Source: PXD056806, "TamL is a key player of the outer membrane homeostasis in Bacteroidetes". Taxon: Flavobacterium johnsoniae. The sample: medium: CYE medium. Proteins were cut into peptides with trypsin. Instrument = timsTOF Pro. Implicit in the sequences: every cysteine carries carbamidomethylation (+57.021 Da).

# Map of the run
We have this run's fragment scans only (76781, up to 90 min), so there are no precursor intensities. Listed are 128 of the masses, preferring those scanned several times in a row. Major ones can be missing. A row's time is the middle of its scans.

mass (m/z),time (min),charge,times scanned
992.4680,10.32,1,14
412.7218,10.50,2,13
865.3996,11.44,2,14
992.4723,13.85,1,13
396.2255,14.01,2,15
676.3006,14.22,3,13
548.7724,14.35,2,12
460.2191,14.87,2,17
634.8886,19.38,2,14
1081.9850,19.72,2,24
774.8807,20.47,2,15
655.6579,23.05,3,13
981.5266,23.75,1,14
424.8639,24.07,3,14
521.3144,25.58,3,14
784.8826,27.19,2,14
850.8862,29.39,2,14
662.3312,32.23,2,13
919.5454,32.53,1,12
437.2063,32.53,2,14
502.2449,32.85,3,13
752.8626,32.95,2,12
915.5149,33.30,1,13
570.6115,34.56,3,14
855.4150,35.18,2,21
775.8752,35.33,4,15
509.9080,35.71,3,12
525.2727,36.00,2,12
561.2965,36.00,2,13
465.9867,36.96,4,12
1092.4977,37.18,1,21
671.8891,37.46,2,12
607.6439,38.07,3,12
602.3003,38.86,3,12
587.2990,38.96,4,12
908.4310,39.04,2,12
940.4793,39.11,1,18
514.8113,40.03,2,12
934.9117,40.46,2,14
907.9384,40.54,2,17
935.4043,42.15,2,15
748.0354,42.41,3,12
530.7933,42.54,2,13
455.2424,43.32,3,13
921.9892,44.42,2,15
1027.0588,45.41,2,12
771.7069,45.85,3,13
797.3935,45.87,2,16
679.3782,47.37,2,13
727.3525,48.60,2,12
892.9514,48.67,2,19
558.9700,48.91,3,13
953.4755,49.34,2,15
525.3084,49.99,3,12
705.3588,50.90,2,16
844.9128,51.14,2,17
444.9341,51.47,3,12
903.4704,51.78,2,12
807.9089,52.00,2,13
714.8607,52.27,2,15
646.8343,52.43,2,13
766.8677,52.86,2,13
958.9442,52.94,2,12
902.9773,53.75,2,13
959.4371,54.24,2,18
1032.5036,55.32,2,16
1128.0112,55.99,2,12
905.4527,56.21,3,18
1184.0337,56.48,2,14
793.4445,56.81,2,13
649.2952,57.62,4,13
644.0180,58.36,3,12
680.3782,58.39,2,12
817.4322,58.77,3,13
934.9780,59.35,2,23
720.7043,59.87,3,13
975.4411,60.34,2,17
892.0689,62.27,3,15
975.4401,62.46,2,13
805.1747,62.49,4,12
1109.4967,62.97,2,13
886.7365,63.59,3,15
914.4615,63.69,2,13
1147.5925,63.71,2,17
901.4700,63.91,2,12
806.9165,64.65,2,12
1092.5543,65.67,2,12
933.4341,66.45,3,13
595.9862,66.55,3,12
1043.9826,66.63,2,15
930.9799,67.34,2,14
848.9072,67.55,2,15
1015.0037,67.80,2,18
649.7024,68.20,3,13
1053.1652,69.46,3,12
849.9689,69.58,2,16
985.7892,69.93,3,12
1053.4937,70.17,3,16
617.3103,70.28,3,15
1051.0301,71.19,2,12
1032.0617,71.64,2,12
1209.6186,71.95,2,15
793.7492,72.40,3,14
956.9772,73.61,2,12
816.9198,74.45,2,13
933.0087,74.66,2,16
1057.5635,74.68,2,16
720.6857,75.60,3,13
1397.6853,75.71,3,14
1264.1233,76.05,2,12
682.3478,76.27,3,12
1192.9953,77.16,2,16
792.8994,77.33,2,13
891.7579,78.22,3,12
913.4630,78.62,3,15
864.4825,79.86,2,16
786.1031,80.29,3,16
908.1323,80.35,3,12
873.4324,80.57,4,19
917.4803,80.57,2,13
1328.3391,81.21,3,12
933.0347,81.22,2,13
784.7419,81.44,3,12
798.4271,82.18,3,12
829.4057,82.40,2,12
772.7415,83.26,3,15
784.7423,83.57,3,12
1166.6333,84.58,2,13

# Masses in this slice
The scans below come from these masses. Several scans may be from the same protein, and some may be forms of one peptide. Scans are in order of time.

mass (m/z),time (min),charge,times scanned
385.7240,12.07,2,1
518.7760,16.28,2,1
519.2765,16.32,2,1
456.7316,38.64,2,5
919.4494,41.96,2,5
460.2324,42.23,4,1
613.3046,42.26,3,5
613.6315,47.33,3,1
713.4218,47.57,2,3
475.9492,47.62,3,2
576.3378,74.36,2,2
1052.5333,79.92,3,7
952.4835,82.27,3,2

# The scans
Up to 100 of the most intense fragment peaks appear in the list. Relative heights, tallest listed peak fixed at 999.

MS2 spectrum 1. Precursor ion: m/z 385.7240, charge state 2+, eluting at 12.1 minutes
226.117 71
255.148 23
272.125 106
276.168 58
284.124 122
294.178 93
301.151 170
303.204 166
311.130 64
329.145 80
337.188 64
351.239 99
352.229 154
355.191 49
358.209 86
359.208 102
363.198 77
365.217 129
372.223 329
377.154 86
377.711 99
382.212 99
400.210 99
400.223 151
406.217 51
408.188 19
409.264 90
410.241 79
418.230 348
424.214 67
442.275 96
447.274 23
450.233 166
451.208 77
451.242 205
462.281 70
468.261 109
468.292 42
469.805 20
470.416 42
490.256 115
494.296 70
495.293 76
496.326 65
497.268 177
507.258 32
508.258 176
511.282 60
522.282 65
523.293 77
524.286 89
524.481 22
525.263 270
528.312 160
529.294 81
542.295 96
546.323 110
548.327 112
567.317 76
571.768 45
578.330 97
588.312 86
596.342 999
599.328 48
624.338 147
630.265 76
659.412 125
Ranking:
1. [Gln->pyro-Glu]-QIKDGVK: secure, 99%
Annotated peaks: 226.117: b4-NH3++ | 272.125: internal DGV | 301.151: internal KDG | 303.204: y3+ | 400.223: y4-H2O+ | 418.230: y4+ | 450.233: b4-H2O+ | 507.258: b5-H2O+ | 525.263: b5+ | 528.312: y5-H2O+ | 529.294: y5-NH3+ | 546.323: y5+ | 596.342: a6+ | 624.338: b6+ | 659.412: y6+

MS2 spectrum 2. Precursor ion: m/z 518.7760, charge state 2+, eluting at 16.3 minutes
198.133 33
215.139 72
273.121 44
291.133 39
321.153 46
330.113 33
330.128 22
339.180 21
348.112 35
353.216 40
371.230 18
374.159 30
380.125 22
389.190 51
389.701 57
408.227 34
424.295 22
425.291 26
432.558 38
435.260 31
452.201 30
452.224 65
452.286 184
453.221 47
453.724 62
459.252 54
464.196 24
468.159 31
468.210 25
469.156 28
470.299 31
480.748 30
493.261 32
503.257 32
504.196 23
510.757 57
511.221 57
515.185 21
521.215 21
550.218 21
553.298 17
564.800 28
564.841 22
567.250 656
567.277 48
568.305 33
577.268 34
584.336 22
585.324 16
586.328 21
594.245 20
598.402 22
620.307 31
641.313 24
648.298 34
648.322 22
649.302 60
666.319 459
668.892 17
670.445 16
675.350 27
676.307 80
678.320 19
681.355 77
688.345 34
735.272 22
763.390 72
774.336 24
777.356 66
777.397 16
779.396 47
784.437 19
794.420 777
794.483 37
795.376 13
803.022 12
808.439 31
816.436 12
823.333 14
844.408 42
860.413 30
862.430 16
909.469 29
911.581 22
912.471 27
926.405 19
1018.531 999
Ranking:
1. EIKVDNYR: secure, 99%
Annotated peaks: 215.139: a2+ | 321.153: y2-NH3+ | 353.216: b3-H2O+ | 371.230: b3+ | 452.224: y3+ | 452.286: b4-H2O+ | 470.299: b4+ | 550.218: y4-NH3+ | 567.250: y4+ | 568.305: b5-NH3+ | 585.324: b5+ | 649.302: y5-NH3+ | 666.319: y5+ | 681.355: b6-H2O+ | 777.397: y6-NH3+ | 794.420: y6+ | 844.408: b7-H2O+ | 862.430: b7+

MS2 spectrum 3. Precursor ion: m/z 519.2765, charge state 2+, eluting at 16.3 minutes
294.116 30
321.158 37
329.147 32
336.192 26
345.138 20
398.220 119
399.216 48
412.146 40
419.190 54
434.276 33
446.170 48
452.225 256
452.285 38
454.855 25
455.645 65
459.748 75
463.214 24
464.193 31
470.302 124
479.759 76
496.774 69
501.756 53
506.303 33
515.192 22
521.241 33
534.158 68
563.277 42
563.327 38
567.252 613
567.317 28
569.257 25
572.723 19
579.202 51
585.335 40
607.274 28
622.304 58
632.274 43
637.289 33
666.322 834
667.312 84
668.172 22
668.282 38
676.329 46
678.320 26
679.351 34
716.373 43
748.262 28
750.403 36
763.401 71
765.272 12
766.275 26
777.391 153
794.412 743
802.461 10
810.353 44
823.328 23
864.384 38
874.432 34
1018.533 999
Ranking:
1. EIKVDNYR selected as M+1: secure, 98%
Annotated peaks: 321.158: y2-NH3+ | 329.147: internal VDN | 452.225: y3+ | 452.285: b4-H2O+ | 470.302: b4+ | 567.252: y4+ | 567.317: b5-H2O+ | 585.335: b5+ | 666.322: y5+ | 777.391: y6-NH3+ | 794.412: y6+

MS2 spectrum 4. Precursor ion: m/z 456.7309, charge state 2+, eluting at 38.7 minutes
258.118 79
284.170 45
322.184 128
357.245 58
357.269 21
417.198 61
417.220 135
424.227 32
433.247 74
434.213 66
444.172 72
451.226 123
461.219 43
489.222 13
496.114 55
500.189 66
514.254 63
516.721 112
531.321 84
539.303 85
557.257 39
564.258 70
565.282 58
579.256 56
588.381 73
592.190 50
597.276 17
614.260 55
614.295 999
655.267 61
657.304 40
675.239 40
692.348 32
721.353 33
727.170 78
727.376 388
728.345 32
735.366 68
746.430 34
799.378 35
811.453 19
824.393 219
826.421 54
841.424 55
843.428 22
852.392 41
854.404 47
Ranking:
1. ANIYEFR: secure, 99%
Annotated peaks: 322.184: y2+ | 451.226: y3+ | 597.276: y4-NH3+ | 614.295: y4+ | 727.376: y5+ | 824.393: y6-NH3+ | 841.424: y6+

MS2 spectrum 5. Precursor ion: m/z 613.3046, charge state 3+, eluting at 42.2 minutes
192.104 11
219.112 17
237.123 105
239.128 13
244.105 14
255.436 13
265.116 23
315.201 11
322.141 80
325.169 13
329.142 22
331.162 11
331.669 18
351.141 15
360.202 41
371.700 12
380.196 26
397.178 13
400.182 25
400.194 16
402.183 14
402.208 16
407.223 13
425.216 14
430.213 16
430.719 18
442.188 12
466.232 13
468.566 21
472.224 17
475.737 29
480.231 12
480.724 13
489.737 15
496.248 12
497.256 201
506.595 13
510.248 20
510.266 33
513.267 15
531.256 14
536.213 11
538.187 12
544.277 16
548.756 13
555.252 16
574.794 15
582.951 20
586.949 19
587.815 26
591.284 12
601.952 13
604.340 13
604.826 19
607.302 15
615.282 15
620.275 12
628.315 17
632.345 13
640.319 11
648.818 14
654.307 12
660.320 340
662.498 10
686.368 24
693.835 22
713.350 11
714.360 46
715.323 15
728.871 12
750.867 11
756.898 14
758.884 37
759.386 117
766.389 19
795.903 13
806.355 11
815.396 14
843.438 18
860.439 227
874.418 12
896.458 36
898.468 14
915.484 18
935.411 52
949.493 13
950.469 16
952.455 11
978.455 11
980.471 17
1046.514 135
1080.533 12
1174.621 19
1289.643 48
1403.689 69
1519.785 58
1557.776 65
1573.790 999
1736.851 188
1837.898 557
Ranking:
1. TYGLNDKWTVYHNAR: secure, 99%
Annotated peaks: 237.123: a2+ | 265.116: b2+ | 322.141: b3+ | 360.202: y3+ | 380.196: y6++ | 400.182: internal GLND | 430.719: y7++ | 480.231: y4-NH3+ | 480.724: b8-H2O++ | 489.737: b8++ | 497.256: y4+ | 531.256: b5-H2O+ | 587.815: y9++ | 607.302: prec-H2O+++ | 660.320: y5+ | 693.835: y11-NH3++ | 758.884: y12++ | 759.386: y6+ | 860.439: y7+ | 950.469: a8+ | 978.455: b8+ | 1046.514: y8+ | 1174.621: y9+ | 1289.643: y10+ | 1403.689: y11+ | 1573.790: y13+ | 1736.851: y14+ | 1837.898: prec+

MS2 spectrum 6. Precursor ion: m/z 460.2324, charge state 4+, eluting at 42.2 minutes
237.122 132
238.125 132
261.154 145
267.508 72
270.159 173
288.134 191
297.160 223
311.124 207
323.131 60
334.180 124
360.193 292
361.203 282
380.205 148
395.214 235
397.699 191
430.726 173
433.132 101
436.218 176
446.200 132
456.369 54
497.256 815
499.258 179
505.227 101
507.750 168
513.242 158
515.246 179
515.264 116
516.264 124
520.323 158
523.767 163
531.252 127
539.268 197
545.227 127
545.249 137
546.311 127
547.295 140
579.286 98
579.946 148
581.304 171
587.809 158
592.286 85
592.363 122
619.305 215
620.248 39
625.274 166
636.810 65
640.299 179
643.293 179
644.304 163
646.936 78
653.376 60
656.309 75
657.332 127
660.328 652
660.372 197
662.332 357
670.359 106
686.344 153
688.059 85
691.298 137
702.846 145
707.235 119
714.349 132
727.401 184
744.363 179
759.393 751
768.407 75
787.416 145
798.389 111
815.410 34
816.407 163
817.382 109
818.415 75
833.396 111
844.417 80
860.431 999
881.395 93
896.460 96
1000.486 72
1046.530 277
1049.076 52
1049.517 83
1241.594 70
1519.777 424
The same neutral mass as scan 5, in a different charge state and at about the same time. Recurring here: scan 5's y4+, y5+, y6+, y6++, y7+, y7++, y8+ and y9++.
Ranking:
1. TYGLNDKWTVYHNAR: secure, 99%
Annotated peaks: 237.122: a2+ | 334.180: internal YGL | 360.193: y3+ | 380.205: y6++ | 430.726: y7++ | 497.256: y4+ | 515.246: y8-NH3++ | 523.767: y8++ | 531.252: b5-H2O+ | 579.286: y9-NH3++ | 587.809: y9++ | 636.810: y10-NH3++ | 643.293: y5-NH3+ | 660.328: y5+ | 662.332: b11-H2O++ | 759.393: y6+ | 787.416: y13++ | 860.431: y7+ | 1046.530: y8+

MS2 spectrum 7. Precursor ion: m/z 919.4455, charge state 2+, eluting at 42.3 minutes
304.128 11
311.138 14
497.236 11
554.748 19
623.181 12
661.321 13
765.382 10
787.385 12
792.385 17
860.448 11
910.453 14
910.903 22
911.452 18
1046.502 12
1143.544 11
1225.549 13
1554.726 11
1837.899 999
Ranking:
1. TYGLNDKWTVYHNAR: uncertain, 60%
Annotated peaks: 304.128: b3-H2O+ | 787.385: y13++ | 792.385: b7+ | 860.448: y7+ | 910.453: prec-H2O++ | 1046.502: y8+ | 1837.899: prec+

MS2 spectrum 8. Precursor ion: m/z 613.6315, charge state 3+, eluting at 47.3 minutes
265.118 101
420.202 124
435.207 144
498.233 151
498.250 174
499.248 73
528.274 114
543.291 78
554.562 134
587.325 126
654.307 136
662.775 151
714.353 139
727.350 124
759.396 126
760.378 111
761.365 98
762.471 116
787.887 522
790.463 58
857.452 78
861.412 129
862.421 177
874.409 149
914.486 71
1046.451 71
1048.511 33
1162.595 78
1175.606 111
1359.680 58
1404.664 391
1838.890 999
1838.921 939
Against scan 6, this peptide measures about 0.97 Da heavier. Shifted by that mass, divided by the ion's charge: that scan's y6+ to 760.378, y7+ to 861.412, y13++ to 787.887.
Ranking:
1. TYGLNDKWTVYHN[Deamidated]AR: favoured, 75%
Annotated peaks: 265.118: b2+ | 498.250: y4+ | 760.378: y6+ | 787.887: y13++ | 861.412: y7+ | 1175.606: y9+ | 1404.664: y11+ | 1838.890: prec+

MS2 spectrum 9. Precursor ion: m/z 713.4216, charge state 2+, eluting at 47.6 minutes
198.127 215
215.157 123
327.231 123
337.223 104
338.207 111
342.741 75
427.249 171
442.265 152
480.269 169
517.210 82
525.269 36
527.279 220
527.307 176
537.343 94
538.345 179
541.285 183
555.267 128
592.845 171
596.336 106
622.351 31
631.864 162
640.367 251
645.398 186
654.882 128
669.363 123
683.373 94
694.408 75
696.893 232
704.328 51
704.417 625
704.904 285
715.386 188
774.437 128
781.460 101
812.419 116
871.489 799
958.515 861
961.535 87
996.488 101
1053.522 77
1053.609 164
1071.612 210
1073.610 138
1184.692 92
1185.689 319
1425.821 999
Ranking:
1. QIIISPEQIKEK: uncertain, 50%
2. QILISPEQIKEK: uncertain, 50%
Mass alone cannot separate the I and L versions.
Annotated peaks, taking the likeliest candidate: 337.223: b3-H2O+ | 338.207: b3-NH3+ | 427.249: y7-H2O++ | 527.307: y9-H2O++ | 537.343: b5-H2O+ | 592.845: y10++ | 631.864: b11-NH3++ | 640.367: b11++ | 645.398: y5+ | 704.417: prec-H2O++ | 704.904: prec-NH3++ | 774.437: y6+ | 781.460: b7+ | 871.489: y7+ | 958.515: y8+ | 1053.609: y9-H2O+ | 1071.612: y9+ | 1184.692: y10+

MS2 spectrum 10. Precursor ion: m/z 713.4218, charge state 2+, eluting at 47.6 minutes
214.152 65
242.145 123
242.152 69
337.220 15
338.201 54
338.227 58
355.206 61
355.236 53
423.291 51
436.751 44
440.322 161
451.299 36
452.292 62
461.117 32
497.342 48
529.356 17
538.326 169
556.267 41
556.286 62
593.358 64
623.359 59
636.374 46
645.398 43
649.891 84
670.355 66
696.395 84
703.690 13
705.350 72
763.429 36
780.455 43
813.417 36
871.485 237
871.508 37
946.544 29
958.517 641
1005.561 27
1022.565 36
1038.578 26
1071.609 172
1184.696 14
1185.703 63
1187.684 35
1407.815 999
Ranking:
1. QIIISPEQIKEK: uncertain, 45%
2. QILISPEQIKEK: uncertain, 45%
Mass alone cannot separate the I and L versions.
Annotated peaks, taking the likeliest candidate: 242.152: b2+ | 355.236: b3+ | 451.299: b4-NH3+ | 538.326: b5-NH3+ | 645.398: y5+ | 871.485: y7+ | 958.517: y8+ | 1005.561: b9-NH3+ | 1071.609: y9+ | 1184.696: y10+

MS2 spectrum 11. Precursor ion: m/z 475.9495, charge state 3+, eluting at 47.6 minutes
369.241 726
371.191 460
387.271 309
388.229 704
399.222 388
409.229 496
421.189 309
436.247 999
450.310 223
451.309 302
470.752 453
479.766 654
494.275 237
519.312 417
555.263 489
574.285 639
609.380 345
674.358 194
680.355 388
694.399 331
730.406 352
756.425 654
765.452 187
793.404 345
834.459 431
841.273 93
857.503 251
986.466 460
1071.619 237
Ranking:
1. QIIISPEQIKEK: uncertain, 45%
2. QILISPEQIKEK: uncertain, 45%
Mass alone cannot separate the I and L versions.
Annotated peaks, taking the likeliest candidate: 371.191: internal EQI | 436.247: y7++ | 450.310: b4-H2O+ | 470.752: y8-H2O++ | 479.766: y8++ | 756.425: y6-H2O+ | 1071.619: y9+

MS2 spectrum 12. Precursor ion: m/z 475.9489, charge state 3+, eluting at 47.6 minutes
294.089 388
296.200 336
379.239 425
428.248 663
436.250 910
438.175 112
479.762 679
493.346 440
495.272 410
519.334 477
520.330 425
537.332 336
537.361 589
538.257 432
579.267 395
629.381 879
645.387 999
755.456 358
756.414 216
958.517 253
Ranking:
1. QIIISPEQIKEK: uncertain, 45%
2. QILISPEQIKEK: uncertain, 45%
Mass alone cannot separate the I and L versions.
Annotated peaks, taking the likeliest candidate: 436.250: y7++ | 479.762: y8++ | 537.332: b5-H2O+ | 645.387: y5+ | 756.414: y6-H2O+ | 958.517: y8+

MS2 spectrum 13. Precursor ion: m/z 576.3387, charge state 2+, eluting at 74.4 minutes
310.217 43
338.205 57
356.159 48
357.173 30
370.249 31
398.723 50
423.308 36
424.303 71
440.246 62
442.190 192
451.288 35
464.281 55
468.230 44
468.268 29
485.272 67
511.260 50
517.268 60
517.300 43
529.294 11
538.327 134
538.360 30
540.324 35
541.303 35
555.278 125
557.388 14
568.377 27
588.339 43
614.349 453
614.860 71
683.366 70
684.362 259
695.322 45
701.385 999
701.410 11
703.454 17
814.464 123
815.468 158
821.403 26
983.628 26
Ranking:
1. [Gln->pyro-Glu]-QIIISPEQIK: uncertain, 50%
2. [Gln->pyro-Glu]-QILISPEQIK: uncertain, 50%
Mass alone cannot separate the I and L versions.
Annotated peaks, taking the likeliest candidate: 310.217: a3+ | 338.205: b3+ | 442.190: internal SPEQ | 451.288: b4+ | 464.281: y8++ | 517.300: y4+ | 538.327: b5+ | 614.349: y5+ | 683.366: y6-H2O+ | 684.362: y6-NH3+ | 701.385: y6+ | 814.464: y7+

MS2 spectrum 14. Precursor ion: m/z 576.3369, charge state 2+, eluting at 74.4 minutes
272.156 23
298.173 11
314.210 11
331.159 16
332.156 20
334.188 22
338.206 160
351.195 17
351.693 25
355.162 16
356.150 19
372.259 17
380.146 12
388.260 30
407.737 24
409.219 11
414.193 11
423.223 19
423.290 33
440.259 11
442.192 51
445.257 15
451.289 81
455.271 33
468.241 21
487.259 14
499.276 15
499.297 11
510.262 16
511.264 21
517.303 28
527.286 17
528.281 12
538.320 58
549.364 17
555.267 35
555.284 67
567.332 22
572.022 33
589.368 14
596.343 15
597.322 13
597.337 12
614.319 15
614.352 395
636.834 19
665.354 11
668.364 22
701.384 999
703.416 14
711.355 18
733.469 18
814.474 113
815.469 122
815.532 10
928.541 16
Ranking:
1. [Gln->pyro-Glu]-QIIISPEQIK: uncertain, 50%
2. [Gln->pyro-Glu]-QILISPEQIK: uncertain, 50%
Mass alone cannot separate the I and L versions.
Annotated peaks, taking the likeliest candidate: 314.210: internal IIS | 338.206: b3+ | 351.195: y6++ | 355.162: internal PEQ | 388.260: y3+ | 407.737: y7++ | 442.192: internal SPEQ | 451.289: b4+ | 455.271: y8-H2O++ | 499.297: y4-H2O+ | 517.303: y4+ | 538.320: b5+ | 567.332: prec-H2O++ | 596.343: y5-H2O+ | 597.322: y5-NH3+ | 614.352: y5+ | 701.384: y6+ | 814.474: y7+

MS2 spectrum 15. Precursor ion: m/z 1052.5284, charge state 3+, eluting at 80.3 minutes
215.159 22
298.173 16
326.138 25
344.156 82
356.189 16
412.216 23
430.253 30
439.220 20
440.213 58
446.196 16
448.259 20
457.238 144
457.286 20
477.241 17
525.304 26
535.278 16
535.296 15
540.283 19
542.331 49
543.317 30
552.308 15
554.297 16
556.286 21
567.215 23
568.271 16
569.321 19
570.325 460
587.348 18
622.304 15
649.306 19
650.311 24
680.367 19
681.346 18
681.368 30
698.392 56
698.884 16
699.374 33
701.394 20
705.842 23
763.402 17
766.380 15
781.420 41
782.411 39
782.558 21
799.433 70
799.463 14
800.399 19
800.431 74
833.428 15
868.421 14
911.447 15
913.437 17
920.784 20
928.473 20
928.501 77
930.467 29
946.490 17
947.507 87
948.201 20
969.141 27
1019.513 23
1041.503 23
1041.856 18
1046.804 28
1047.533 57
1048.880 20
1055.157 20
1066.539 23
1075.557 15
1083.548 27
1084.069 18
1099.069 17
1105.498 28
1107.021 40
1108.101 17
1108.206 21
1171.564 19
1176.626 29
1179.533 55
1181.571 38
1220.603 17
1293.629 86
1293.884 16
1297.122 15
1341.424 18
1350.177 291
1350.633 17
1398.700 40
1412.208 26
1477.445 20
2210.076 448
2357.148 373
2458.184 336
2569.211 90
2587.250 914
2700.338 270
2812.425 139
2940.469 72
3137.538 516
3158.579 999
Ranking:
1. TNQLIQTFPVSSEFVFENIYSTYKGDK: probable, 90%
Annotated peaks: 344.156: b3+ | 356.189: y6++ | 440.213: b4-NH3+ | 457.238: b4+ | 542.331: a5+ | 552.308: b5-H2O+ | 570.325: b5+ | 650.311: y11-H2O++ | 680.367: b6-H2O+ | 698.392: b6+ | 781.420: b7-H2O+ | 782.411: b7-NH3+ | 799.433: b7+ | 911.447: y15-H2O++ | 928.501: b8-H2O+ | 946.490: b8+ | 1171.564: y10-NH3+ | 1220.603: y21-H2O++ | 1293.629: y22++ | 1350.177: y23++ | 2210.076: y19+ | 2357.148: y20+ | 2458.184: y21+ | 2569.211: y22-NH3+ | 2812.425: y24+ | 2940.469: y25+

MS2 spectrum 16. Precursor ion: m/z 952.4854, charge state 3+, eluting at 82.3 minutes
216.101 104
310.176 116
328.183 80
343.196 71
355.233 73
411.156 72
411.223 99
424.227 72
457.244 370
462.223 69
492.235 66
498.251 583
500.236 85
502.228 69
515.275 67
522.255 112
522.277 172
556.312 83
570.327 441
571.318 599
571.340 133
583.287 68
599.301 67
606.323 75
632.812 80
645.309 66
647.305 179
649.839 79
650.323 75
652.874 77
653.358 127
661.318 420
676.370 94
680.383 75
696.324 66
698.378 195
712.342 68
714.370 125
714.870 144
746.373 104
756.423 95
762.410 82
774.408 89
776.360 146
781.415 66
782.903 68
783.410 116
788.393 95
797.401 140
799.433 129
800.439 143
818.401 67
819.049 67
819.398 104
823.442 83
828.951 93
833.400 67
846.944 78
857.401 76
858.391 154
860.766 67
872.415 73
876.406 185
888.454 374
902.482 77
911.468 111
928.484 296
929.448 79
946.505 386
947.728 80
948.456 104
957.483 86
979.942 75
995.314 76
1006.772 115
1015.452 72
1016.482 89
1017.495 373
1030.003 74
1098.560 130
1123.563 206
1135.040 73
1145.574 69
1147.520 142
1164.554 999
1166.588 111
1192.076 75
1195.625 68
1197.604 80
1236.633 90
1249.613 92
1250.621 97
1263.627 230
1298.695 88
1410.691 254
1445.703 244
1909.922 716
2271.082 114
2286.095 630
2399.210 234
Relative to scan 15, this peptide measures about 300.13 Da lighter. The peaks in common include that scan's b4+, b5+, b6+, b7+ and b8+. Shifted by that mass: that scan's y19+ to 1909.922 (y16+ here).
Ranking:
1. TNQLIQTFPVSSEFVFENIYSTYK: probable, 90%
Annotated peaks: 216.101: b2+ | 310.176: y2+ | 343.196: internal IQT | 355.233: internal QLI | 411.223: y3+ | 457.244: b4+ | 498.251: y4+ | 500.236: y8-H2O++ | 570.327: b5+ | 647.305: internal PVSSEF | 661.318: y5+ | 680.383: b6-H2O+ | 698.378: b6+ | 774.408: y6+ | 781.415: b7-H2O+ | 799.433: b7+ | 857.401: y14++ | 888.454: y7+ | 928.484: b8-H2O+ | 946.505: b8+ | 1017.495: y8+ | 1135.040: y19-NH3++ | 1147.520: y9-NH3+ | 1164.554: y9+ | 1263.627: y10+ | 1298.695: b12-H2O+ | 1410.691: y11+ | 1445.703: b13+ | 1909.922: y16+ | 2286.095: y19+ | 2399.210: y20+

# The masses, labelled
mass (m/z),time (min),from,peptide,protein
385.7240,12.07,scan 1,[Gln->pyro-Glu]-QIKDGVK,Hypothetical lipoprotein (A5FHZ5)
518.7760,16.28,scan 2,EIKVDNYR,Hypothetical lipoprotein (A5FHZ5)
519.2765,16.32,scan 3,EIKVDNYR selected as M+1,Hypothetical lipoprotein (A5FHZ5)
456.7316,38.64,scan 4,ANIYEFR,Hypothetical lipoprotein (A5FHZ5)
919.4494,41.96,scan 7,TYGLNDKWTVYHNAR (uncertain),"Hypothetical lipoprotein (A5FHZ5), if the peptide is right"
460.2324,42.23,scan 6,TYGLNDKWTVYHNAR,Hypothetical lipoprotein (A5FHZ5)
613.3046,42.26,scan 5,TYGLNDKWTVYHNAR,Hypothetical lipoprotein (A5FHZ5)
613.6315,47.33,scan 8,TYGLNDKWTVYHN[Deamidated]AR (uncertain),"Hypothetical lipoprotein (A5FHZ5), if the peptide is right"
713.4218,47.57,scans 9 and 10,QIIISPEQIKEK (I or L uncertain),Hypothetical lipoprotein (A5FHZ5)
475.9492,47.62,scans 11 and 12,QIIISPEQIKEK (I or L uncertain),Hypothetical lipoprotein (A5FHZ5)
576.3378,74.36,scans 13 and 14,[Gln->pyro-Glu]-QIIISPEQIK (I or L uncertain),Hypothetical lipoprotein (A5FHZ5)
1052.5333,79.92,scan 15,TNQLIQTFPVSSEFVFENIYSTYKGDK,Hypothetical lipoprotein (A5FHZ5)
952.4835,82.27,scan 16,TNQLIQTFPVSSEFVFENIYSTYK,Hypothetical lipoprotein (A5FHZ5)

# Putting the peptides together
- Scans 1, 2, 3, 4, 5, 6, 9, 10, 11, 12, 13, 14, 15 and 16: 8 peptides of Hypothetical lipoprotein (Fjoh_2151, A5FHZ5). These scans cover residues 216-230, 246-257, 264-270, 287-294, 298-304 and 322-348 of its 395 residues. Scans 7 and 8 may belong here too.